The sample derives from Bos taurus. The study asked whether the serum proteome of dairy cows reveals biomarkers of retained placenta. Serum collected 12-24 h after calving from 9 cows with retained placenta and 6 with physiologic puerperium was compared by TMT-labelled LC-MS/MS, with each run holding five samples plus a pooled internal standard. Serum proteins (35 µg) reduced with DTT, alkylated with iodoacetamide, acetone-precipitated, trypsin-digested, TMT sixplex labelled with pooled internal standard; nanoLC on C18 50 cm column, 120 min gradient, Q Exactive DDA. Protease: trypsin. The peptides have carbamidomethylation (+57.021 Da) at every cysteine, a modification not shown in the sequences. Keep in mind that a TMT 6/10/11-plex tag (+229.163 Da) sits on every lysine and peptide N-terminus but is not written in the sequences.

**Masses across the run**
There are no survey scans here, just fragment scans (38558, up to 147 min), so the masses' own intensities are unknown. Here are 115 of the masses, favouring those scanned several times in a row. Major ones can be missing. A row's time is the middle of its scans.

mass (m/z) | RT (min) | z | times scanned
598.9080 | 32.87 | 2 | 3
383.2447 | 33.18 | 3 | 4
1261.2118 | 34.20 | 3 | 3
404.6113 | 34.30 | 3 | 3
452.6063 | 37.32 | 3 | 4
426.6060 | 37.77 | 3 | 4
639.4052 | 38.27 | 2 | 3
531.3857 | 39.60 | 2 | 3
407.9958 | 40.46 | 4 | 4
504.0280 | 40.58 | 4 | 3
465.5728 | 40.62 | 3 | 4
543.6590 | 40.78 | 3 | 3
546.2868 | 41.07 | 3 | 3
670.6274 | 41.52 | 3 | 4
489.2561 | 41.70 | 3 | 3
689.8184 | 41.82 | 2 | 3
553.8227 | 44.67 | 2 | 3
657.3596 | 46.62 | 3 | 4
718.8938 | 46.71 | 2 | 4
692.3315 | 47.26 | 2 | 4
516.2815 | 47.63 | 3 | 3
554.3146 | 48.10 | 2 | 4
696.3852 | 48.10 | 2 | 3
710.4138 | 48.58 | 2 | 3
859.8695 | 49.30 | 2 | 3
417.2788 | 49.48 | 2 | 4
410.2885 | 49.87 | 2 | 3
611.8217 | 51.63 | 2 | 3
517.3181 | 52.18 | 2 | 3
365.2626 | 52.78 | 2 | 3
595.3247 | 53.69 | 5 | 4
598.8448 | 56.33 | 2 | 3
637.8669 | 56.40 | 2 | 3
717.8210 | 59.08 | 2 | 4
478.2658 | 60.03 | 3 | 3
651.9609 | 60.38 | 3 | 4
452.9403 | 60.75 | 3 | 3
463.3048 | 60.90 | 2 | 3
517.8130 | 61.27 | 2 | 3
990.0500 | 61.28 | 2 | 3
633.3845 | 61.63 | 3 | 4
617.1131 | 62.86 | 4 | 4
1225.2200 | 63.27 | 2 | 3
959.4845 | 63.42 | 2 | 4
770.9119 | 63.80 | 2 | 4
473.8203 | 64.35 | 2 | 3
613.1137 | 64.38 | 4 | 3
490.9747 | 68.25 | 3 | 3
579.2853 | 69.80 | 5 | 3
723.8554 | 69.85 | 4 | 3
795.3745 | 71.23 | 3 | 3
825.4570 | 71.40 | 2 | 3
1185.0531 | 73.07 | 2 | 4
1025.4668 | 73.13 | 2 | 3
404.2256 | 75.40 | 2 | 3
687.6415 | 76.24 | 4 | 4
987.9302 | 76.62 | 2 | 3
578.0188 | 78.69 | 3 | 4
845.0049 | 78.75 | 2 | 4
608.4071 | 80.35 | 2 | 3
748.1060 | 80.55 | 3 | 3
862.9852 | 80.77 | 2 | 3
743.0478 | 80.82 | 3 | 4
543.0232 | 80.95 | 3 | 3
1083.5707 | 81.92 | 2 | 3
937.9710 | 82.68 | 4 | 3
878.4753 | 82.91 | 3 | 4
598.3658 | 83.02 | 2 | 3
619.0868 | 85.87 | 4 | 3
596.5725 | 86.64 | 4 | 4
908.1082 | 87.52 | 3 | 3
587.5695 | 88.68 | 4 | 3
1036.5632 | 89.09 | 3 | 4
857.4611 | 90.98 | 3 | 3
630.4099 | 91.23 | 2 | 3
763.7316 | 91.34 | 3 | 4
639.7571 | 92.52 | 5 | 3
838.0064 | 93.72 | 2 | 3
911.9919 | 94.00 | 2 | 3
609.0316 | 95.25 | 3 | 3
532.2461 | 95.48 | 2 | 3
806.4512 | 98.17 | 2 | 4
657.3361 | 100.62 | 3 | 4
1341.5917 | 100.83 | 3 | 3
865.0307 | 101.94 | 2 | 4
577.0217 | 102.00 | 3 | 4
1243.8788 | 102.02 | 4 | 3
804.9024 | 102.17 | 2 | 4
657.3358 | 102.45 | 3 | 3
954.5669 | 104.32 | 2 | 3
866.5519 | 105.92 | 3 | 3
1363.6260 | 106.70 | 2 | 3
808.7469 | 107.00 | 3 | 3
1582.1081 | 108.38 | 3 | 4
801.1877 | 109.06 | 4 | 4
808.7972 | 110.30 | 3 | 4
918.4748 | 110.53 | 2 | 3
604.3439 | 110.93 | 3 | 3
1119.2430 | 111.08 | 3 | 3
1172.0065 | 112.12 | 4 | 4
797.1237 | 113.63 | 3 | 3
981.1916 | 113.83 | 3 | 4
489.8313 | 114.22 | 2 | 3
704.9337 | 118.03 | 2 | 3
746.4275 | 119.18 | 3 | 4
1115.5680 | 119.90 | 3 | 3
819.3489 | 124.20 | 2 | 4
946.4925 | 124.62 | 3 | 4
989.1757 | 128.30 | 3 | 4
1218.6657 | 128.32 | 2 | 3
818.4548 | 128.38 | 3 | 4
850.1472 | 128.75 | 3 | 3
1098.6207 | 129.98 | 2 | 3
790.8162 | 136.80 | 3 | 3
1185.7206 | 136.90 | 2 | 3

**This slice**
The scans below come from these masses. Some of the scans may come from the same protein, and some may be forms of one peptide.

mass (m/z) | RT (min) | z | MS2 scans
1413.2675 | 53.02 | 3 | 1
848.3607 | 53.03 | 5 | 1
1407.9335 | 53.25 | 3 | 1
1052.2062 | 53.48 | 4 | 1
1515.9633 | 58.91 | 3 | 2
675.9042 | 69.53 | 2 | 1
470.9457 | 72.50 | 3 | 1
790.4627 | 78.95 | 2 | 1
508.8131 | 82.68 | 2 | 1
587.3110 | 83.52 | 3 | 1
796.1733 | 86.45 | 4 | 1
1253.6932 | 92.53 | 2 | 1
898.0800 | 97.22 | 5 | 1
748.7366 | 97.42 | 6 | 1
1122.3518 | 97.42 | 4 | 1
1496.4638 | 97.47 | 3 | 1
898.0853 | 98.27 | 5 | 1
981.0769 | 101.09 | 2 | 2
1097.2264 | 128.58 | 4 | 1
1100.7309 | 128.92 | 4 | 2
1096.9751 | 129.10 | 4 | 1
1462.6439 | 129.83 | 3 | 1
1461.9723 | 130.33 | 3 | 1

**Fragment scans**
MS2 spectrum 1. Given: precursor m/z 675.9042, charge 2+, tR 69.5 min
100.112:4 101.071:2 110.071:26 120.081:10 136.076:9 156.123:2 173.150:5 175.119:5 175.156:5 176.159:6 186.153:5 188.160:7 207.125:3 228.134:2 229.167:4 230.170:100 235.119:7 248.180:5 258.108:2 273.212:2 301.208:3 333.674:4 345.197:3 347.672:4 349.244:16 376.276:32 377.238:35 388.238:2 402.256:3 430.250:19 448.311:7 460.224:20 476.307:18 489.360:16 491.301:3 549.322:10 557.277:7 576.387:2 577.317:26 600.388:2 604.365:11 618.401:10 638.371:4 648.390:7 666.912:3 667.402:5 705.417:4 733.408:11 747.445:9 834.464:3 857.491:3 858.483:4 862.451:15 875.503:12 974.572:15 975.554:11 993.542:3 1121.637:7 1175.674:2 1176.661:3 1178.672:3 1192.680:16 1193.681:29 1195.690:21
Top candidate: FVQEELK
Confidence: near certain, 99%
Competing matches: none
Source protein: Serpin A3-1 (SERPINA3-1, Q9TTE1) (or a close relative)
Identified fragments:
* 376.28 = y1
* 489.36 = y2
* 618.40 = y3
* 747.45 = y4
* 875.50 = y5
* 974.57 = y6
* 377.24 = b1
* 476.31 = b2
* 604.37 = b3
* 733.41 = b4
* 862.45 = b5
* 600.39 = y3-H2O
* 857.49 = y5-H2O
* 858.48 = y5-NH3
* 349.24 = a1
* 448.31 = a2
* 705.42 = a4
* 101.07 = immonium Q
* 120.08 = immonium F
* 230.17 = whole tag

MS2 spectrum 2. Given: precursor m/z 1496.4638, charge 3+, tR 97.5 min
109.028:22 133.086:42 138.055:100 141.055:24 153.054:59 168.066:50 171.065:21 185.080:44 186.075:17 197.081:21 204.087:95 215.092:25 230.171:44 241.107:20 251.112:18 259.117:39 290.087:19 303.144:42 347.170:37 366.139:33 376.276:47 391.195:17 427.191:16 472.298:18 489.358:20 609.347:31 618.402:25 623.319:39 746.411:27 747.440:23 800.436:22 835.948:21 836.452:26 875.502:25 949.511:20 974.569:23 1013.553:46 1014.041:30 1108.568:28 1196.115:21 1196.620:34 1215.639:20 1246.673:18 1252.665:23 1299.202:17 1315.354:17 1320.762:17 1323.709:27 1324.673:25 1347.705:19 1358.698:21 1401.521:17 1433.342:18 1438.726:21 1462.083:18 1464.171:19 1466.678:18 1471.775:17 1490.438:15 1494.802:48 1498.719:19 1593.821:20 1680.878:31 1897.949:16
Top candidate: EIHHSFQHLLQALNQPSNQLQLSVGNAMFVQEELK picked at isotope +1
Confidence: likely, 70%
Competing matches: EIHHSFQHLLQALNQPSN[Deamidated]QLQLSVGNAMFVQEELK (long shot, 15%)
Deamidation and a 13C precursor both add about 1 Da.
Source protein: Serpin A3-1 (SERPINA3-1, Q9TTE1) (or a close relative)
Identified fragments for the leading candidate:
* 376.28 = y1
* 489.36 = y2
* 618.40 = y3
* 747.44 = y4
* 875.50 = y5
* 974.57 = y6
* 1252.67 = y8
* 1323.71 = y9
* 1494.80 = y11
* 1593.82 = y12
* 1680.88 = y13
* 472.30 = b2
* 609.35 = b3
* 746.41 = b4
* 1108.57 = b7
* 623.32 = b8(2+)
* 1358.70 = b9
* 1471.78 = b10
* 800.44 = b11(2+)
* 835.95 = b12(2+)
* 949.51 = b14(2+)
* 1013.55 = b15(2+)
* 1438.73 = b23-NH3(2+)
* 1490.44 = precursor-NH3(3+)
* 427.19 = int NQPS
* 230.17 = whole tag
* 836.45 = b12(2+) 13C

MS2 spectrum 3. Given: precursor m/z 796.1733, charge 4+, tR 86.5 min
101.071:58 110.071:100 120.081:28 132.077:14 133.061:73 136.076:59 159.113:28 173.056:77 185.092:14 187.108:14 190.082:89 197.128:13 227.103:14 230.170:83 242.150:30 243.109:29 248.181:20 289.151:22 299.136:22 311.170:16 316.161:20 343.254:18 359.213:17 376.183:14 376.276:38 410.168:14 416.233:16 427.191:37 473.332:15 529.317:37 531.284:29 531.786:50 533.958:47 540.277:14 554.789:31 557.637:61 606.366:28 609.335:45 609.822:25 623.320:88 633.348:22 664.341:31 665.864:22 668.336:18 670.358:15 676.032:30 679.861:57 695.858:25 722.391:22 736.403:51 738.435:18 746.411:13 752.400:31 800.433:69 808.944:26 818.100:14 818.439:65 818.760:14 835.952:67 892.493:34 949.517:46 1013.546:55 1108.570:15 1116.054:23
Top candidate: EIHHSFQHLLQALNQPSNQLQLSVGN
Confidence: near certain, 99%
Competing matches: none
Source protein: Serpin A3-1 (SERPINA3-1, Q9TTE1) (or a close relative)
Identified fragments:
* 133.06 = y1
* 190.08 = y2
* 289.15 = y3
* 376.18 = y4
* 359.21 = b1
* 746.41 = b4
* 1108.57 = b7
* 554.79 = b7(2+)
* 623.32 = b8(2+)
* 679.86 = b9(2+)
* 736.40 = b10(2+)
* 800.43 = b11(2+)
* 533.96 = b11(3+)
* 835.95 = b12(2+)
* 557.64 = b12(3+)
* 892.49 = b13(2+)
* 949.52 = b14(2+)
* 633.35 = b14(3+)
* 1013.55 = b15(2+)
* 676.03 = b15(3+)
* 818.10 = b19(3+)
* 173.06 = y2-NH3
* 159.11 = int SV-CO
* 185.09 = int PS
* 187.11 = int SV
* 242.15 = int LQ
* 243.11 = int NQ
* 299.14 = int PSN
* 427.19 = int NQPS
* 540.28 = int PSNQL
* 668.34 = int PSNQLQ
* 101.07 = immonium Q
* 110.07 = immonium H
* 120.08 = immonium F
* 230.17 = whole tag

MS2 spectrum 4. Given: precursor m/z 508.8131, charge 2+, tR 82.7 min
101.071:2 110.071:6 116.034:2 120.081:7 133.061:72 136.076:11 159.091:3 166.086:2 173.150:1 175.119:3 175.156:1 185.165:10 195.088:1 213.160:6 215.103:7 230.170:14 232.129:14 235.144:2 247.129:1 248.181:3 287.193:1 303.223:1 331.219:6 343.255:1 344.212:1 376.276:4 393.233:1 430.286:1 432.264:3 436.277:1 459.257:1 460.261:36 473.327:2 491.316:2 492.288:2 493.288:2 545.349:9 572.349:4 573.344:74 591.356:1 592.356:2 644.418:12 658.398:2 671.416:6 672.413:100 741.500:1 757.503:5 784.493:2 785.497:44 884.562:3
Top candidate: TELVLVN
Confidence: near certain, 98%
Competing matches: none
Source protein: Serpin A3-1 (SERPINA3-1, Q9TTE1) (or a close relative)
Identified fragments:
* 133.06 = y1
* 232.13 = y2
* 331.22 = b1
* 460.26 = b2
* 573.34 = b3
* 672.41 = b4
* 785.50 = b5
* 884.56 = b6
* 116.03 = y1-NH3
* 215.10 = y2-NH3
* 303.22 = a1
* 432.26 = a2
* 545.35 = a3
* 644.42 = a4
* 757.50 = a5
* 185.17 = int LV-CO
* 213.16 = int LV
* 230.17 = whole tag

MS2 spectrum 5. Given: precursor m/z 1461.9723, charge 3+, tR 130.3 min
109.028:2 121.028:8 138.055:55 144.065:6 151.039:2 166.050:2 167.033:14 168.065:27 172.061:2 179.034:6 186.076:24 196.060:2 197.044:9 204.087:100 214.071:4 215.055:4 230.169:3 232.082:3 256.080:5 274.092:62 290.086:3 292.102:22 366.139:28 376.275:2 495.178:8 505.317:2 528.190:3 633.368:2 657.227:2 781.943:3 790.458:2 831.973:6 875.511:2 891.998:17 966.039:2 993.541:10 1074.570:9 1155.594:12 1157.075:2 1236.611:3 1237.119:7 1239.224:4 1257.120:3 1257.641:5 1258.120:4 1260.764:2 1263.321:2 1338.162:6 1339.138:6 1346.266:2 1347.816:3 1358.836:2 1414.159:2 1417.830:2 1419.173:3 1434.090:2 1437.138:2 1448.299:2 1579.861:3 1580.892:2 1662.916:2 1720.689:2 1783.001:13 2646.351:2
Top candidate: FNLTEIQEK, glycosylated (about 2804 Da of glycan, composition uncertain)
Confidence: very likely, 90%
Competing matches: none
Source protein: Serpin A3-1 (SERPINA3-1, Q9TTE1) (or a close relative)
Identified fragments:
* 376.28 = y1
* 505.32 = y2
* 633.37 = y3
* 875.51 = y5
* 138.06 = HexNAc fragment
* 144.07 = HexNAc fragment
* 168.07 = HexNAc-2H2O
* 186.08 = HexNAc-H2O
* 204.09 = HexNAc
* 274.09 = NeuAc-H2O
* 292.10 = NeuAc
* 366.14 = HexHexNAc
* 528.19 = Hex2HexNAc
* 657.23 = HexHexNAcNeuAc
* 790.46 = Y0(2+)
* 892.00 = Y1(2+)
* 993.54 = Y2(2+)
* 1074.57 = Y3(2+)
* 1155.59 = Y4(2+)
* 1236.61 = Y5(2+)
* 1783.00 = Y1
* 230.17 = whole tag
* 1237.12 = Y5(2+) 13C

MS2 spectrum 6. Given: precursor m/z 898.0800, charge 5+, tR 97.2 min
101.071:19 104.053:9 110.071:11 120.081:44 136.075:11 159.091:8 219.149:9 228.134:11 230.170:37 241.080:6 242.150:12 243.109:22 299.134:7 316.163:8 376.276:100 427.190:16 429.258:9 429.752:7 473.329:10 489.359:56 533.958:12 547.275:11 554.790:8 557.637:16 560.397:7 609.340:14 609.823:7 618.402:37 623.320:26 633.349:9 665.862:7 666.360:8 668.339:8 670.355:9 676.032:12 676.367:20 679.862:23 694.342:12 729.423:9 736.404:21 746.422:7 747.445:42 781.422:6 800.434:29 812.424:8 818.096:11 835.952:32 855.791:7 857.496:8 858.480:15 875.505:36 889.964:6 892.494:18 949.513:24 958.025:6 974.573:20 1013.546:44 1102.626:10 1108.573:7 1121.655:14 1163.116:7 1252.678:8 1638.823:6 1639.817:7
Against scan 3, the neutral mass is about 1304.70 Da heavier. The peaks in common include that scan's b12(2+), b12(3+), b13(2+), b14(2+), b14(3+), b15(2+), b15(3+) and b19(3+).
Top candidate: EIHHSFQHLLQALNQPSNQLQLSVGNAMFVQEELK
Confidence: near certain, 99%
Competing matches: none
Source protein: Serpin A3-1 (SERPINA3-1, Q9TTE1) (or a close relative)
Identified fragments:
* 376.28 = y1
* 489.36 = y2
* 618.40 = y3
* 747.45 = y4
* 875.51 = y5
* 974.57 = y6
* 1252.68 = y8
* 1108.57 = b7
* 554.79 = b7(2+)
* 623.32 = b8(2+)
* 679.86 = b9(2+)
* 736.40 = b10(2+)
* 800.43 = b11(2+)
* 533.96 = b11(3+)
* 835.95 = b12(2+)
* 557.64 = b12(3+)
* 892.49 = b13(2+)
* 949.51 = b14(2+)
* 633.35 = b14(3+)
* 1013.55 = b15(2+)
* 676.03 = b15(3+)
* 818.10 = b19(3+)
* 855.79 = b20(3+)
* 857.50 = y5-H2O
* 858.48 = y5-NH3
* 228.13 = int LN
* 242.15 = int LQ
* 243.11 = int NQ
* 299.13 = int PSN
* 427.19 = int NQPS
* 668.34 = int PSNQLQ
* 101.07 = immonium Q
* 104.05 = immonium M
* 110.07 = immonium H
* 120.08 = immonium F
* 230.17 = whole tag
* 676.37 = b15(3+) 13C

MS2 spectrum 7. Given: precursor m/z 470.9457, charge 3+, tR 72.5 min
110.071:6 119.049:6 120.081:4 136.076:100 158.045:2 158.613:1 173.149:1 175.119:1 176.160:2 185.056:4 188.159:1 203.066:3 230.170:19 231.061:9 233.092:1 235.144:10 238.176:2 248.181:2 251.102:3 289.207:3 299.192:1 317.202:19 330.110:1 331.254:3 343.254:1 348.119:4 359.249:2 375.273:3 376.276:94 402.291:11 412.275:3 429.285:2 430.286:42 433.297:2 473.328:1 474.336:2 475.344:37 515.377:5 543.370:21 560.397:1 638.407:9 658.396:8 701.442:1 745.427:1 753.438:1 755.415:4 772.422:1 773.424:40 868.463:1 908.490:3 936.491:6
Top candidate: SLIN[Deamidated]DYVK
Confidence: near certain, 99%
Competing matches: none
Source protein: Serpin A3-1 (SERPINA3-1, Q9TTE1) (or a close relative)
Identified fragments:
* 376.28 = y1
* 475.34 = y2
* 238.18 = y2(2+)
* 638.41 = y3
* 753.44 = y4
* 868.46 = y5
* 317.20 = b1
* 430.29 = b2
* 543.37 = b3
* 658.40 = b4
* 773.42 = b5
* 936.49 = b6
* 359.25 = y1-NH3
* 412.28 = b2-H2O
* 755.42 = b5-H2O
* 289.21 = a1
* 402.29 = a2
* 515.38 = a3
* 745.43 = a5
* 908.49 = a6
* 203.07 = int N[Deamidated]D-CO
* 231.06 = int N[Deamidated]D
* 136.08 = immonium Y
* 230.17 = whole tag

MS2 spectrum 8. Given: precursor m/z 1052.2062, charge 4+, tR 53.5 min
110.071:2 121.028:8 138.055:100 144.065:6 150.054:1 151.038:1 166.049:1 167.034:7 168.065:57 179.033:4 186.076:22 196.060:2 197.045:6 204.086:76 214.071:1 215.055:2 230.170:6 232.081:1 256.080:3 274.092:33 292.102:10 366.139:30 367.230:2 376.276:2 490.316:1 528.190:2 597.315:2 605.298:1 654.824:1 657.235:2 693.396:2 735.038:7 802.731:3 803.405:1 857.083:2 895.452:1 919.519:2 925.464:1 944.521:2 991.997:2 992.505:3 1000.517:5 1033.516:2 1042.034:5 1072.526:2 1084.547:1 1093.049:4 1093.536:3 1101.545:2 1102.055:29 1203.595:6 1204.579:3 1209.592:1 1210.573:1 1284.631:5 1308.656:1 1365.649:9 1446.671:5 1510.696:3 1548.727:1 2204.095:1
Top candidate: HTEQAEFHVSDN[Glycan:HexNAc4Hex5NeuAc2]K picked at isotope +1
Confidence: very likely, 90%
Competing matches: none
Source protein: Serpin A3-1 (SERPINA3-1, Q9TTE1) (or a close relative)
Identified fragments:
* 376.28 = y1
* 490.32 = y2
* 367.23 = b1
* 597.32 = b3
* 925.46 = b6
* 1072.53 = b7
* 1209.59 = b8
* 605.30 = b8(2+)
* 1308.66 = b9
* 654.82 = b9(2+)
* 1510.70 = b11
* 138.06 = HexNAc fragment
* 144.07 = HexNAc fragment
* 168.07 = HexNAc-2H2O
* 186.08 = HexNAc-H2O
* 204.09 = HexNAc
* 274.09 = NeuAc-H2O
* 292.10 = NeuAc
* 366.14 = HexHexNAc
* 528.19 = Hex2HexNAc
* 657.24 = HexHexNAcNeuAc
* 735.04 = Y1(3+)
* 802.73 = Y2(3+)
* 1000.52 = Y0(2+)
* 1102.06 = Y1(2+)
* 1203.60 = Y2(2+)
* 1284.63 = Y3(2+)
* 1365.65 = Y4(2+)
* 1446.67 = Y5(2+)
* 110.07 = immonium H
* 230.17 = whole tag

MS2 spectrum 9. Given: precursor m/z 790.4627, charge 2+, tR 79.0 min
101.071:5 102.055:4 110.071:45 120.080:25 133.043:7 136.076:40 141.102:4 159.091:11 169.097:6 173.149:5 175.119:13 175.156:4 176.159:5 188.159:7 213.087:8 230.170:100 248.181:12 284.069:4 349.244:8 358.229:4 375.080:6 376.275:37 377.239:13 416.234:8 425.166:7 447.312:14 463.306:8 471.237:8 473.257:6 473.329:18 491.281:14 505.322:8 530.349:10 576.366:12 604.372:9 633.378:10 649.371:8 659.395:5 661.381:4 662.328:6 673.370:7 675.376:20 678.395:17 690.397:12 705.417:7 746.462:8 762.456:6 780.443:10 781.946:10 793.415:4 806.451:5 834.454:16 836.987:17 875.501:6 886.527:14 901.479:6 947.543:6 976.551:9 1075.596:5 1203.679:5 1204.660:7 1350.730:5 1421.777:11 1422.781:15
Top candidate: FNLTEIQEK
Confidence: very likely, 90%
Competing matches: none
Source protein: Serpin A3-1 (SERPINA3-1, Q9TTE1) (or a close relative)
Identified fragments:
* 376.28 = y1
* 505.32 = y2
* 633.38 = y3
* 746.46 = y4
* 875.50 = y5
* 976.55 = y6
* 1203.68 = y8
* 377.24 = b1
* 491.28 = b2
* 604.37 = b3
* 705.42 = b4
* 834.45 = b5
* 947.54 = b6
* 1075.60 = b7
* 1204.66 = b8
* 349.24 = a1
* 576.37 = a3
* 781.95 = precursor-NH3(2+)
* 101.07 = immonium Q
* 102.06 = immonium E
* 120.08 = immonium F
* 230.17 = whole tag

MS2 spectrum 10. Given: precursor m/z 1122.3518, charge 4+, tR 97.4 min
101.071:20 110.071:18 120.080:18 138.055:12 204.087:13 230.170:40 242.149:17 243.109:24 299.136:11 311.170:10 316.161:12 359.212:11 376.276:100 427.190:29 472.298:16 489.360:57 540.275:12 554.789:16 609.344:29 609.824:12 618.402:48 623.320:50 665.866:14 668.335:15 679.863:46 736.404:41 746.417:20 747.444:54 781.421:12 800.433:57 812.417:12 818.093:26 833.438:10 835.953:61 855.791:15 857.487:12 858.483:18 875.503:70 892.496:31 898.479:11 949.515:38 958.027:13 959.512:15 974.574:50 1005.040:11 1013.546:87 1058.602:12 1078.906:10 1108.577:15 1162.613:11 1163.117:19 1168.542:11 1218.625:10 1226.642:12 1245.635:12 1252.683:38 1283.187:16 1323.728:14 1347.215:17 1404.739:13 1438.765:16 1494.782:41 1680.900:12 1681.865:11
The same neutral mass as scan 6, in a different charge state and at about the same time. The peaks in common include scan 6's b20(3+), y1, y2, y3, y4, y5, y6 and y8.
Top candidate: EIHHSFQHLLQALNQPSNQLQLSVGNAMFVQEELK
Confidence: near certain, 99%
Competing matches: none
Source protein: Serpin A3-1 (SERPINA3-1, Q9TTE1) (or a close relative)
Identified fragments:
* 376.28 = y1
* 489.36 = y2
* 618.40 = y3
* 747.44 = y4
* 875.50 = y5
* 974.57 = y6
* 1252.68 = y8
* 1323.73 = y9
* 1494.78 = y11
* 1680.90 = y13
* 359.21 = b1
* 472.30 = b2
* 746.42 = b4
* 833.44 = b5
* 1108.58 = b7
* 554.79 = b7(2+)
* 1245.64 = b8
* 623.32 = b8(2+)
* 679.86 = b9(2+)
* 736.40 = b10(2+)
* 800.43 = b11(2+)
* 835.95 = b12(2+)
* 892.50 = b13(2+)
* 949.52 = b14(2+)
* 1013.55 = b15(2+)
* 1162.61 = b18(2+)
* 1226.64 = b19(2+)
* 818.09 = b19(3+)
* 1283.19 = b20(2+)
* 855.79 = b20(3+)
* 1347.22 = b21(2+)
* 898.48 = b21(3+)
* 1078.91 = b27(3+)
* 857.49 = y5-H2O
* 858.48 = y5-NH3
* 1005.04 = b15-NH3(2+)
* 1438.77 = b23-NH3(2+)
* 242.15 = int LQ
* 243.11 = int NQ
* 299.14 = int PSN
* 540.28 = int PSNQL
* 668.34 = int PSNQLQ
* 101.07 = immonium Q
* 110.07 = immonium H
* 120.08 = immonium F
* 230.17 = whole tag
* 1163.12 = b18(2+) 13C

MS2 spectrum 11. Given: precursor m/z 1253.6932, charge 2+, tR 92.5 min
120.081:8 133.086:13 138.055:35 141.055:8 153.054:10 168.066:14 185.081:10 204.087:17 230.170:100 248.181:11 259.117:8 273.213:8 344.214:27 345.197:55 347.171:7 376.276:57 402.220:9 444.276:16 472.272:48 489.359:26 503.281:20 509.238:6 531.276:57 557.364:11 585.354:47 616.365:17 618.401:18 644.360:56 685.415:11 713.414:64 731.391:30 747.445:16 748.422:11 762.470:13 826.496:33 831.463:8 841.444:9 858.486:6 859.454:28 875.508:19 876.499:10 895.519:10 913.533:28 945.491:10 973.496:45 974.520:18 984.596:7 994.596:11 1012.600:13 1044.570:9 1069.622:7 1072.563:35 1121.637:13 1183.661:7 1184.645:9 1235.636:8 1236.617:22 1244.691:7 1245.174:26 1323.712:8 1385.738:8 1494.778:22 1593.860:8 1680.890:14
Relative to scan 1, this peptide measures about 1155.58 Da heavier. Shared peaks include scan 1's y1, y2, y3, y4 and y5.
Top candidate: NQLQLSVGNAMFVQEELK
Confidence: near certain, 99%
Competing matches: none
Source protein: Serpin A3-1 (SERPINA3-1, Q9TTE1) (or a close relative)
Identified fragments:
* 376.28 = y1
* 489.36 = y2
* 618.40 = y3
* 747.45 = y4
* 875.51 = y5
* 1121.64 = y7
* 1323.71 = y9
* 1494.78 = y11
* 1593.86 = y12
* 1680.89 = y13
* 344.21 = b1
* 472.27 = b2
* 585.35 = b3
* 713.41 = b4
* 826.50 = b5
* 913.53 = b6
* 1012.60 = b7
* 1069.62 = b8
* 1183.66 = b9
* 1385.74 = b11
* 858.49 = y5-NH3
* 895.52 = b6-H2O
* 994.60 = b7-H2O
* 444.28 = a2
* 557.36 = a3
* 685.42 = a4
* 1244.69 = precursor-H2O(2+)
* 1245.17 = precursor-NH3(2+)
* 120.08 = immonium F
* 230.17 = whole tag

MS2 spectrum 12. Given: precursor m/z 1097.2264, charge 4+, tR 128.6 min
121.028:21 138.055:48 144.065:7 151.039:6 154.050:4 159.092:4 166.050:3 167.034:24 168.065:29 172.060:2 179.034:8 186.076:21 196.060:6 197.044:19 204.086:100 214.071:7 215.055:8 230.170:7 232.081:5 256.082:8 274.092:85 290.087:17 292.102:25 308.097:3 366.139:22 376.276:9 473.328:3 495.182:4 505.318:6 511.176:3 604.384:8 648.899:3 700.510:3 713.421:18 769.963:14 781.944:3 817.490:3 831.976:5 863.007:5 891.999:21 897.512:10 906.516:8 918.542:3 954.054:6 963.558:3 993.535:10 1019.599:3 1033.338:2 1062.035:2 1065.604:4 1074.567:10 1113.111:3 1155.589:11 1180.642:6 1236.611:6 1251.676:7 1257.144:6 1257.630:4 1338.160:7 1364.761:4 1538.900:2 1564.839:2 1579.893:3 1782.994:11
Top candidate: FNLTEIQEK, glycosylated (about 2806 Da of glycan, composition uncertain)
Confidence: very likely, 90%
Competing matches: none
Source protein: Serpin A3-1 (SERPINA3-1, Q9TTE1) (or a close relative)
Identified fragments:
* 376.28 = y1
* 505.32 = y2
* 138.06 = HexNAc fragment
* 144.07 = HexNAc fragment
* 168.07 = HexNAc-2H2O
* 186.08 = HexNAc-H2O
* 204.09 = HexNAc
* 274.09 = NeuAc-H2O
* 292.10 = NeuAc
* 366.14 = HexHexNAc
* 892.00 = Y1(2+)
* 993.54 = Y2(2+)
* 1074.57 = Y3(2+)
* 1155.59 = Y4(2+)
* 1236.61 = Y5(2+)
* 1579.89 = Y0
* 1782.99 = Y1
* 230.17 = whole tag

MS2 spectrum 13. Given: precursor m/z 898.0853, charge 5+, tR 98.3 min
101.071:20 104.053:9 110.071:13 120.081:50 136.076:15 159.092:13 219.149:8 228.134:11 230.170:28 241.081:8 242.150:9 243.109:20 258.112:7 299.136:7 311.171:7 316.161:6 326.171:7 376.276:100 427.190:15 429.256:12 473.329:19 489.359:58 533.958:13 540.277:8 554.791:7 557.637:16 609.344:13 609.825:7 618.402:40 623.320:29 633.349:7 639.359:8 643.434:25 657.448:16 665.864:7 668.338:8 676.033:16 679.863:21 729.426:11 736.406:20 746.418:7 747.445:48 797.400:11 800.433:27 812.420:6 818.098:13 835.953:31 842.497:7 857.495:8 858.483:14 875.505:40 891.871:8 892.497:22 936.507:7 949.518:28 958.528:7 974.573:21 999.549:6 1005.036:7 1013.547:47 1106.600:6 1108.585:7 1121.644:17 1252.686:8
Same neutral mass as scan 10, at another charge. Recurring here: scan 10's b19(3+), y1, y2, y3, y4, y5, y6 and y8.
Top candidate: EIHHSFQHLLQALNQPSNQLQLSVGNAMFVQEELK
Confidence: very likely, 90%
Competing matches: none
Source protein: Serpin A3-1 (SERPINA3-1, Q9TTE1) (or a close relative)
Identified fragments:
* 376.28 = y1
* 489.36 = y2
* 618.40 = y3
* 747.45 = y4
* 875.51 = y5
* 974.57 = y6
* 1121.64 = y7
* 1252.69 = y8
* 746.42 = b4
* 1108.59 = b7
* 554.79 = b7(2+)
* 623.32 = b8(2+)
* 679.86 = b9(2+)
* 736.41 = b10(2+)
* 800.43 = b11(2+)
* 533.96 = b11(3+)
* 835.95 = b12(2+)
* 557.64 = b12(3+)
* 892.50 = b13(2+)
* 949.52 = b14(2+)
* 633.35 = b14(3+)
* 1013.55 = b15(2+)
* 676.03 = b15(3+)
* 818.10 = b19(3+)
* 857.50 = y5-H2O
* 858.48 = y5-NH3
* 1005.04 = b15-NH3(2+)
* 228.13 = int LN
* 242.15 = int LQ
* 243.11 = int NQ
* 299.14 = int PSN
* 540.28 = int PSNQL
* 668.34 = int PSNQLQ
* 101.07 = immonium Q
* 104.05 = immonium M
* 110.07 = immonium H
* 120.08 = immonium F
* 230.17 = whole tag

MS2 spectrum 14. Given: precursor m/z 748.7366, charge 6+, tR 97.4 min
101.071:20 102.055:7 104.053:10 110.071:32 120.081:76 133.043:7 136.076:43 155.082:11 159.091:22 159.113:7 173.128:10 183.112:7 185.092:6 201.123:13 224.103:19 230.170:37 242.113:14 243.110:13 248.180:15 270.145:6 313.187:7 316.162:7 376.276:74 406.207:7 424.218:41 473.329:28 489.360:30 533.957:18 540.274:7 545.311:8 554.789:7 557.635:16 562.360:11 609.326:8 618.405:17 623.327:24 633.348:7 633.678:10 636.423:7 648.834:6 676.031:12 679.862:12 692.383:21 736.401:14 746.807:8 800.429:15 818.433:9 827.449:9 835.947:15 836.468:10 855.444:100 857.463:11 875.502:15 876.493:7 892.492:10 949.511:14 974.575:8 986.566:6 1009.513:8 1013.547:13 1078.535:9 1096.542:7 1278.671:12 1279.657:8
Top candidate: EIHHSFQHLLQALNQPSNQLQLSVGNAMFVQEELK picked at isotope +1
Confidence: likely, 80%
Competing matches: none
Source protein: Serpin A3-1 (SERPINA3-1, Q9TTE1) (or a close relative), if the peptide is right
Identified fragments:
* 376.28 = y1
* 489.36 = y2
* 618.41 = y3
* 875.50 = y5
* 974.58 = y6
* 554.79 = b7(2+)
* 623.33 = b8(2+)
* 679.86 = b9(2+)
* 736.40 = b10(2+)
* 800.43 = b11(2+)
* 533.96 = b11(3+)
* 835.95 = b12(2+)
* 557.64 = b12(3+)
* 892.49 = b13(2+)
* 949.51 = b14(2+)
* 633.35 = b14(3+)
* 1013.55 = b15(2+)
* 676.03 = b15(3+)
* 827.45 = b12-NH3(2+)
* 173.13 = int LS-CO
* 183.11 = int LS-H2O
* 185.09 = int PS
* 201.12 = int LS
* 243.11 = int NQ
* 313.19 = int LQA
* 540.27 = int PSNQL
* 101.07 = immonium Q
* 102.06 = immonium E
* 104.05 = immonium M
* 110.07 = immonium H
* 120.08 = immonium F
* 230.17 = whole tag
* 633.68 = b14(3+) 13C

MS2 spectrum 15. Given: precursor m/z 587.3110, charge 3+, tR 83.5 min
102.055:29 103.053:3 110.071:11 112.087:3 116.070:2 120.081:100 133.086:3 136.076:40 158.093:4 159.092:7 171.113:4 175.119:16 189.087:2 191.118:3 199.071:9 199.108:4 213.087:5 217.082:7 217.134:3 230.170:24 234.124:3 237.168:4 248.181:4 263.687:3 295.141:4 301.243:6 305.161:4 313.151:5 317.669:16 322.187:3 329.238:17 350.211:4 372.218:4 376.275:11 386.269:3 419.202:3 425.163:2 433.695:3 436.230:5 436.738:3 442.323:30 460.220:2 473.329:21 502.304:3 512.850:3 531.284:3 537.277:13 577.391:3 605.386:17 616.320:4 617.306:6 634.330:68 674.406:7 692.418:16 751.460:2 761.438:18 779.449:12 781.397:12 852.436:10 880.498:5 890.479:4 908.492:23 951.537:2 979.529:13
Top candidate: VLYSSEAFPTNFR
Confidence: near certain, 99%
Competing matches: none
Source protein: Serpin A3-1 (SERPINA3-1, Q9TTE1) (or a close relative)
Identified fragments:
* 175.12 = y1
* 322.19 = y2
* 436.23 = y3
* 537.28 = y4
* 634.33 = y5
* 317.67 = y5(2+)
* 781.40 = y6
* 852.44 = y7
* 329.24 = b1
* 442.32 = b2
* 605.39 = b3
* 692.42 = b4
* 779.45 = b5
* 908.49 = b6
* 979.53 = b7
* 158.09 = y1-NH3
* 305.16 = y2-NH3
* 419.20 = y3-NH3
* 616.32 = y5-H2O
* 617.31 = y5-NH3
* 674.41 = b4-H2O
* 761.44 = b5-H2O
* 890.48 = b6-H2O
* 301.24 = a1
* 577.39 = a3
* 751.46 = a5
* 880.50 = a6
* 951.54 = a7
* 171.11 = int PT-CO
* 189.09 = int SE-CO
* 199.07 = int SE-H2O
* 199.11 = int PT
* 217.08 = int SE
* 295.14 = int PTN-H2O
* 313.15 = int PTN
* 460.22 = int FPTN
* 102.06 = immonium E
* 112.09 = immonium R-NH3
* 120.08 = immonium F
* 136.08 = immonium Y
* 230.17 = whole tag

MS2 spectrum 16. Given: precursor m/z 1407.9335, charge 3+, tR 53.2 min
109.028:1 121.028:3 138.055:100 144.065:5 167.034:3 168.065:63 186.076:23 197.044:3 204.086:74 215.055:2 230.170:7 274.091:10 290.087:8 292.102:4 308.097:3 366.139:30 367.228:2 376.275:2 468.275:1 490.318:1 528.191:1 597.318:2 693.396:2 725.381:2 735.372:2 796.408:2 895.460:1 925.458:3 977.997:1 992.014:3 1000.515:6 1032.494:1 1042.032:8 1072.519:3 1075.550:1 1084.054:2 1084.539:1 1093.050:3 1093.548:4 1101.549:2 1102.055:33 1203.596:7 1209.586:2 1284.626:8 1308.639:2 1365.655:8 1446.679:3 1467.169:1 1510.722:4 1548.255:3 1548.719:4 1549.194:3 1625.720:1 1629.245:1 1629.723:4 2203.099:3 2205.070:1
Top candidate: HTEQAEFHVSDN[Glycan:HexNAc4Hex5NeuAc1NeuGc1]K picked at isotope +1
Confidence: very likely, 90%
Competing matches: none
Source protein: Serpin A3-1 (SERPINA3-1, Q9TTE1) (or a close relative)
Identified fragments:
* 376.28 = y1
* 490.32 = y2
* 367.23 = b1
* 468.28 = b2
* 597.32 = b3
* 725.38 = b4
* 796.41 = b5
* 925.46 = b6
* 1072.52 = b7
* 1209.59 = b8
* 1308.64 = b9
* 1510.72 = b11
* 138.06 = HexNAc fragment
* 144.07 = HexNAc fragment
* 168.07 = HexNAc-2H2O
* 186.08 = HexNAc-H2O
* 204.09 = HexNAc
* 274.09 = NeuAc-H2O
* 290.09 = NeuGc-H2O
* 292.10 = NeuAc
* 308.10 = NeuGc
* 366.14 = HexHexNAc
* 528.19 = Hex2HexNAc
* 1000.52 = Y0(2+)
* 1102.06 = Y1(2+)
* 1203.60 = Y2(2+)
* 1284.63 = Y3(2+)
* 1365.66 = Y4(2+)
* 1446.68 = Y5(2+)
* 2203.10 = Y1
* 230.17 = whole tag

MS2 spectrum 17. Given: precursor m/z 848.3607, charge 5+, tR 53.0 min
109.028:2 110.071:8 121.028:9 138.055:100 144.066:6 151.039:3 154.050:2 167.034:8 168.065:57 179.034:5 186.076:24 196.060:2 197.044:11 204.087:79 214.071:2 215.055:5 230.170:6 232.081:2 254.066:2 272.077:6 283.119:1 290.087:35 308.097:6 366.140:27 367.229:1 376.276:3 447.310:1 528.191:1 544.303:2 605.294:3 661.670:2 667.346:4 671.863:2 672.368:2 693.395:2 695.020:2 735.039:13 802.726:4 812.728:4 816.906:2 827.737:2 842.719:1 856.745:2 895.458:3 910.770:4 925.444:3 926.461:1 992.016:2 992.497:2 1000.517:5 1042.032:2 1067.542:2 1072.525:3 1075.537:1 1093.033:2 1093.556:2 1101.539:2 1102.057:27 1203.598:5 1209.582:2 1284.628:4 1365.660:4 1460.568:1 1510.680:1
Top candidate: HTEQAEFHVSDN[Glycan:HexNAc4Hex5NeuGc2]K picked at isotope +1
Confidence: very likely, 90%
Competing matches: none
Source protein: Serpin A3-1 (SERPINA3-1, Q9TTE1) (or a close relative)
Identified fragments:
* 376.28 = y1
* 367.23 = b1
* 1072.53 = b7
* 1209.58 = b8
* 605.29 = b8(2+)
* 138.06 = HexNAc fragment
* 144.07 = HexNAc fragment
* 168.07 = HexNAc-2H2O
* 186.08 = HexNAc-H2O
* 204.09 = HexNAc
* 290.09 = NeuGc-H2O
* 308.10 = NeuGc
* 366.14 = HexHexNAc
* 528.19 = Hex2HexNAc
* 667.35 = Y0(3+)
* 735.04 = Y1(3+)
* 802.73 = Y2(3+)
* 856.75 = Y3(3+)
* 910.77 = Y4(3+)
* 1000.52 = Y0(2+)
* 1102.06 = Y1(2+)
* 1203.60 = Y2(2+)
* 1284.63 = Y3(2+)
* 110.07 = immonium H
* 230.17 = whole tag

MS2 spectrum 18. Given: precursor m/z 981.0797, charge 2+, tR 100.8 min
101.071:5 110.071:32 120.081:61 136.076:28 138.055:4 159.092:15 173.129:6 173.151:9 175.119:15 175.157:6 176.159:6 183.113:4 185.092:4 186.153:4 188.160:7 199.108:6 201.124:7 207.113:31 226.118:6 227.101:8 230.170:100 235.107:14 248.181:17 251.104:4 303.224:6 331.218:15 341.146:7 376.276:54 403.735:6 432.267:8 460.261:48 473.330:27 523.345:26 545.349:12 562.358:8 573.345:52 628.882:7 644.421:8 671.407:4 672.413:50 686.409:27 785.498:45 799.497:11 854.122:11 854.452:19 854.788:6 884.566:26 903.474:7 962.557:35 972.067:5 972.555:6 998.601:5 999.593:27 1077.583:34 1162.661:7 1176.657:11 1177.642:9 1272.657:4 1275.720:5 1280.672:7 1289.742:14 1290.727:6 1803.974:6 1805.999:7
Against scan 4, this peptide measures about 944.53 Da heavier. The peaks in common include that scan's b1, b2, b3, b4, b5 and b6. Shifted by that mass: that scan's y1 to 1077.58 (y6 here), y2 to 1176.66 (y7 here).
Top candidate: TELVLVN[Deamidated]YIYFK
Confidence: near certain, 99%
Competing matches: none
Source protein: Serpin A3-1 (SERPINA3-1, Q9TTE1) (or a close relative)
Identified fragments:
* 376.28 = y1
* 523.35 = y2
* 686.41 = y3
* 799.50 = y4
* 962.56 = y5
* 1077.58 = y6
* 1176.66 = y7
* 1289.74 = y8
* 331.22 = b1
* 460.26 = b2
* 573.35 = b3
* 672.41 = b4
* 785.50 = b5
* 884.57 = b6
* 999.59 = b7
* 1162.66 = b8
* 303.22 = a1
* 432.27 = a2
* 545.35 = a3
* 644.42 = a4
* 972.07 = precursor-H2O(2+)
* 972.56 = precursor-NH3(2+)
* 120.08 = immonium F
* 136.08 = immonium Y
* 230.17 = whole tag

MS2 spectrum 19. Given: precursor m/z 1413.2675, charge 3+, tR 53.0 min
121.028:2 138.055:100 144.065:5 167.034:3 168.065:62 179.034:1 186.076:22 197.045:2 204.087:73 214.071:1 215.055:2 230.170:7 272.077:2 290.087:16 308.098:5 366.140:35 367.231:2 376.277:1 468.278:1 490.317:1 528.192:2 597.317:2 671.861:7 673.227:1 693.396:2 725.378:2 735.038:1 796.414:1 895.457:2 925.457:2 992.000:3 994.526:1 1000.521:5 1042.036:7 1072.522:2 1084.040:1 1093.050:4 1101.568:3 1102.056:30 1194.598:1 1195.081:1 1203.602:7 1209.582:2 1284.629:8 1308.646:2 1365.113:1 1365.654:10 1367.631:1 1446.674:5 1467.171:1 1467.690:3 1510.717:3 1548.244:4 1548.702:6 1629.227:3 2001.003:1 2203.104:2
Top candidate: HTEQAEFHVSDN[Glycan:HexNAc4Hex5NeuGc2]K picked at isotope +1
Confidence: very likely, 90%
Competing matches: none
Source protein: Serpin A3-1 (SERPINA3-1, Q9TTE1) (or a close relative)
Identified fragments:
* 376.28 = y1
* 490.32 = y2
* 367.23 = b1
* 468.28 = b2
* 597.32 = b3
* 725.38 = b4
* 796.41 = b5
* 925.46 = b6
* 1072.52 = b7
* 1209.58 = b8
* 1308.65 = b9
* 1510.72 = b11
* 138.06 = HexNAc fragment
* 144.07 = HexNAc fragment
* 168.07 = HexNAc-2H2O
* 186.08 = HexNAc-H2O
* 204.09 = HexNAc
* 290.09 = NeuGc-H2O
* 308.10 = NeuGc
* 366.14 = HexHexNAc
* 528.19 = Hex2HexNAc
* 735.04 = Y1(3+)
* 1000.52 = Y0(2+)
* 1102.06 = Y1(2+)
* 1203.60 = Y2(2+)
* 1284.63 = Y3(2+)
* 1365.65 = Y4(2+)
* 1446.67 = Y5(2+)
* 2203.10 = Y1
* 230.17 = whole tag

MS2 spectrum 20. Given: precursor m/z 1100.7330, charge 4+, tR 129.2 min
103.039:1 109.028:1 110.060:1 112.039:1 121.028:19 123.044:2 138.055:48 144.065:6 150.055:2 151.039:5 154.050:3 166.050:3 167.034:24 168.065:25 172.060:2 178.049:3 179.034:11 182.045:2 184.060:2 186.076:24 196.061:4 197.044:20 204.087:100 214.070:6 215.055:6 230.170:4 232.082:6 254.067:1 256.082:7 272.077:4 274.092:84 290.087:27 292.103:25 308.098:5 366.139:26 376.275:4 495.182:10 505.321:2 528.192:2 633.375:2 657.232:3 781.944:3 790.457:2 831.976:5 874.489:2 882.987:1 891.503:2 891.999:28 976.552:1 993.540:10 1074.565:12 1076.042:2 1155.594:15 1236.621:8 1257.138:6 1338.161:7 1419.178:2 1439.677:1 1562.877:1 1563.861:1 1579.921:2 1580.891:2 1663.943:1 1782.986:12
Top candidate: FNLTEIQEK with an N-glycan of about 2820 Da, composition not settled
Confidence: very likely, 90%
Competing matches: none
Source protein: Serpin A3-1 (SERPINA3-1, Q9TTE1) (or a close relative)
Identified fragments:
* 376.28 = y1
* 505.32 = y2
* 633.38 = y3
* 976.55 = y6
* 138.06 = HexNAc fragment
* 144.07 = HexNAc fragment
* 168.07 = HexNAc-2H2O
* 186.08 = HexNAc-H2O
* 204.09 = HexNAc
* 274.09 = NeuAc-H2O
* 292.10 = NeuAc
* 366.14 = HexHexNAc
* 528.19 = Hex2HexNAc
* 657.23 = HexHexNAcNeuAc
* 790.46 = Y0(2+)
* 892.00 = Y1(2+)
* 993.54 = Y2(2+)
* 1074.57 = Y3(2+)
* 1155.59 = Y4(2+)
* 1236.62 = Y5(2+)
* 1579.92 = Y0
* 1782.99 = Y1
* 230.17 = whole tag

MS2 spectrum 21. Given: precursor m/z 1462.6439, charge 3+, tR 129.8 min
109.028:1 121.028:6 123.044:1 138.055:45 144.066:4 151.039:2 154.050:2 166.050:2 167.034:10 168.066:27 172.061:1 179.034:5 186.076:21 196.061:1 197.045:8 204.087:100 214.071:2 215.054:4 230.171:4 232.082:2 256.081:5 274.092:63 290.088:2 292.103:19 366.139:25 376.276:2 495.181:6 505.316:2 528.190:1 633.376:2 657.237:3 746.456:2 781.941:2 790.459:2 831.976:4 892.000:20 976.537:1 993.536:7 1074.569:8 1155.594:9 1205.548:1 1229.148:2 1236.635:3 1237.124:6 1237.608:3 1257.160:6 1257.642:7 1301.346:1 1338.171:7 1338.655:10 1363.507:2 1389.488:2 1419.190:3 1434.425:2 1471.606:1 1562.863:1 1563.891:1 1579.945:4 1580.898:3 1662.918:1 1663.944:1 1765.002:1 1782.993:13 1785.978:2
Top candidate: FN[Glycan:HexNAc6Hex8NeuAc1]LTEIQEK
Confidence: very likely, 90%
Competing matches: none
Source protein: Serpin A3-1 (SERPINA3-1, Q9TTE1) (or a close relative)
Identified fragments:
* 376.28 = y1
* 505.32 = y2
* 633.38 = y3
* 746.46 = y4
* 976.54 = y6
* 138.06 = HexNAc fragment
* 144.07 = HexNAc fragment
* 168.07 = HexNAc-2H2O
* 186.08 = HexNAc-H2O
* 204.09 = HexNAc
* 274.09 = NeuAc-H2O
* 292.10 = NeuAc
* 366.14 = HexHexNAc
* 528.19 = Hex2HexNAc
* 657.24 = HexHexNAcNeuAc
* 790.46 = Y0(2+)
* 892.00 = Y1(2+)
* 993.54 = Y2(2+)
* 1074.57 = Y3(2+)
* 1155.59 = Y4(2+)
* 1236.64 = Y5(2+)
* 1782.99 = Y1
* 230.17 = whole tag

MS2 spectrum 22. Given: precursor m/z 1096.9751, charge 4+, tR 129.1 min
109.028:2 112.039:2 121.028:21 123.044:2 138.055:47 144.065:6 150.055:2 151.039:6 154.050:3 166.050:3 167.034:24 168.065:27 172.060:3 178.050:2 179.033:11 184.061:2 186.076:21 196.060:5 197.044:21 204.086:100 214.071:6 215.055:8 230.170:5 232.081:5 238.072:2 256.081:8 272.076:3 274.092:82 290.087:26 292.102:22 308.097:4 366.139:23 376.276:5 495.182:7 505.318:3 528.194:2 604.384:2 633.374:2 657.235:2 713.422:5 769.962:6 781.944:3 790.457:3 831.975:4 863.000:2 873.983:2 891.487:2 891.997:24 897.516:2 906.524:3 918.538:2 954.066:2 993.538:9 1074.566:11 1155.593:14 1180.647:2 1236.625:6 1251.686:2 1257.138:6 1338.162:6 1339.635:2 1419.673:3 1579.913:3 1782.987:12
Top candidate: FNLTEIQEK, glycosylated (about 2805 Da of glycan, composition uncertain)
Confidence: very likely, 90%
Competing matches: none
Source protein: Serpin A3-1 (SERPINA3-1, Q9TTE1) (or a close relative)
Identified fragments:
* 376.28 = y1
* 505.32 = y2
* 633.37 = y3
* 138.06 = HexNAc fragment
* 144.07 = HexNAc fragment
* 168.07 = HexNAc-2H2O
* 186.08 = HexNAc-H2O
* 204.09 = HexNAc
* 290.09 = NeuGc-H2O
* 308.10 = NeuGc
* 366.14 = HexHexNAc
* 528.19 = Hex2HexNAc
* 790.46 = Y0(2+)
* 892.00 = Y1(2+)
* 993.54 = Y2(2+)
* 1074.57 = Y3(2+)
* 1155.59 = Y4(2+)
* 1236.63 = Y5(2+)
* 1579.91 = Y0
* 1782.99 = Y1
* 230.17 = whole tag

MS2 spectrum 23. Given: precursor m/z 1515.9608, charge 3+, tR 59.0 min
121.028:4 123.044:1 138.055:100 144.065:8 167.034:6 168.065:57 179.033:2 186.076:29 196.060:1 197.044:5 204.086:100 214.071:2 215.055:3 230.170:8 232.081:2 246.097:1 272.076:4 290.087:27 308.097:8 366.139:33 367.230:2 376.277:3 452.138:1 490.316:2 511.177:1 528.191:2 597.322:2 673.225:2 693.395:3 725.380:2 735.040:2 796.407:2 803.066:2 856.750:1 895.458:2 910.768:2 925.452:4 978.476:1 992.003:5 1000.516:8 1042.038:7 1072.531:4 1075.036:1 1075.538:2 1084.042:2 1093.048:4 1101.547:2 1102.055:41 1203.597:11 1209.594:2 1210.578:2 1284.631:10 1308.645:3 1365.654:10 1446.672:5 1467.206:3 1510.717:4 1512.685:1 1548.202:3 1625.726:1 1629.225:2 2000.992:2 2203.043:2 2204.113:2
Top candidate: HTEQAEFHVSDN[Glycan:HexNAc4Hex5NeuGc3]K picked at isotope +2
Confidence: very likely, 90%
Competing matches: none
Source protein: Serpin A3-1 (SERPINA3-1, Q9TTE1) (or a close relative)
Identified fragments:
* 376.28 = y1
* 490.32 = y2
* 367.23 = b1
* 597.32 = b3
* 725.38 = b4
* 796.41 = b5
* 925.45 = b6
* 1072.53 = b7
* 1209.59 = b8
* 1308.65 = b9
* 1510.72 = b11
* 138.06 = HexNAc fragment
* 144.07 = HexNAc fragment
* 168.07 = HexNAc-2H2O
* 186.08 = HexNAc-H2O
* 204.09 = HexNAc
* 290.09 = NeuGc-H2O
* 308.10 = NeuGc
* 366.14 = HexHexNAc
* 528.19 = Hex2HexNAc
* 735.04 = Y1(3+)
* 856.75 = Y3(3+)
* 910.77 = Y4(3+)
* 1000.52 = Y0(2+)
* 1102.06 = Y1(2+)
* 1203.60 = Y2(2+)
* 1284.63 = Y3(2+)
* 1365.65 = Y4(2+)
* 1446.67 = Y5(2+)
* 230.17 = whole tag

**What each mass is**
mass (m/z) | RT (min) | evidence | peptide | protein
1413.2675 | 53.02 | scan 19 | HTEQAEFHVSDN[Glycan:HexNAc4Hex5NeuGc2]K picked at isotope +1 | SERPINA3-1 (or a close relative)
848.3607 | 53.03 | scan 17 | HTEQAEFHVSDN[Glycan:HexNAc4Hex5NeuGc2]K picked at isotope +1 | SERPINA3-1 (or a close relative)
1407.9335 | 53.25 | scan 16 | HTEQAEFHVSDN[Glycan:HexNAc4Hex5NeuAc1NeuGc1]K picked at isotope +1 | SERPINA3-1 (or a close relative)
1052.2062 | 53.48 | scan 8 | HTEQAEFHVSDN[Glycan:HexNAc4Hex5NeuAc2]K picked at isotope +1 | SERPINA3-1 (or a close relative)
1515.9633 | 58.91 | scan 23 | HTEQAEFHVSDN[Glycan:HexNAc4Hex5NeuGc3]K picked at isotope +2 | SERPINA3-1 (or a close relative)
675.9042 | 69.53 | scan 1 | FVQEELK | SERPINA3-1 (or a close relative)
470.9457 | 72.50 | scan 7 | SLIN[Deamidated]DYVK | SERPINA3-1 (or a close relative)
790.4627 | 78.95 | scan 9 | FNLTEIQEK | SERPINA3-1 (or a close relative)
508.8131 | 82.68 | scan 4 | TELVLVN | SERPINA3-1 (or a close relative)
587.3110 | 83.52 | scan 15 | VLYSSEAFPTNFR | SERPINA3-1 (or a close relative)
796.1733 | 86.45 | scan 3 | EIHHSFQHLLQALNQPSNQLQLSVGN | SERPINA3-1 (or a close relative)
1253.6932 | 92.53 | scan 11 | NQLQLSVGNAMFVQEELK | SERPINA3-1 (or a close relative)
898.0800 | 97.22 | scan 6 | EIHHSFQHLLQALNQPSNQLQLSVGNAMFVQEELK | SERPINA3-1 (or a close relative)
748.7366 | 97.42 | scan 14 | EIHHSFQHLLQALNQPSNQLQLSVGNAMFVQEELK picked at isotope +1 (uncertain) | SERPINA3-1 (or a close relative), if the peptide is right
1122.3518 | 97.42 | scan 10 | EIHHSFQHLLQALNQPSNQLQLSVGNAMFVQEELK | SERPINA3-1 (or a close relative)
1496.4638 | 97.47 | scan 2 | EIHHSFQHLLQALNQPSNQLQLSVGNAMFVQEELK picked at isotope +1 (uncertain) | SERPINA3-1 (or a close relative)
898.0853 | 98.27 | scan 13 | EIHHSFQHLLQALNQPSNQLQLSVGNAMFVQEELK | SERPINA3-1 (or a close relative)
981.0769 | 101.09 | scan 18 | TELVLVN[Deamidated]YIYFK | SERPINA3-1 (or a close relative)
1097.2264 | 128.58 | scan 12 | FNLTEIQEK carrying about 2806 Da of N-glycan of unsettled composition | SERPINA3-1 (or a close relative)
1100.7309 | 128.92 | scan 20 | FNLTEIQEK, glycosylated (about 2820 Da of glycan, composition uncertain) | SERPINA3-1 (or a close relative)
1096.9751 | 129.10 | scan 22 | FNLTEIQEK with an N-glycan of about 2805 Da, composition not settled | SERPINA3-1 (or a close relative)
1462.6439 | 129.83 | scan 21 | FN[Glycan:HexNAc6Hex8NeuAc1]LTEIQEK | SERPINA3-1 (or a close relative)
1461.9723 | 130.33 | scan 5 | FNLTEIQEK with an N-glycan of about 2804 Da, composition not settled | SERPINA3-1 (or a close relative)

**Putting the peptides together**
- Scans 1, 2, 3, 4, 5, 6, 7, 8, 9, 10, 11, 12, 13, 15, 16, 17, 18, 19, 20, 21, 22 and 23: 10 peptides of Serpin A3-1 (SERPINA3-1, Q9TTE1). These scans cover residues 99-142, 153-165, 172-179, 197-208 and 219-231 of its 411 residues. Each could also come from a close relative. Scan 14 may belong here too.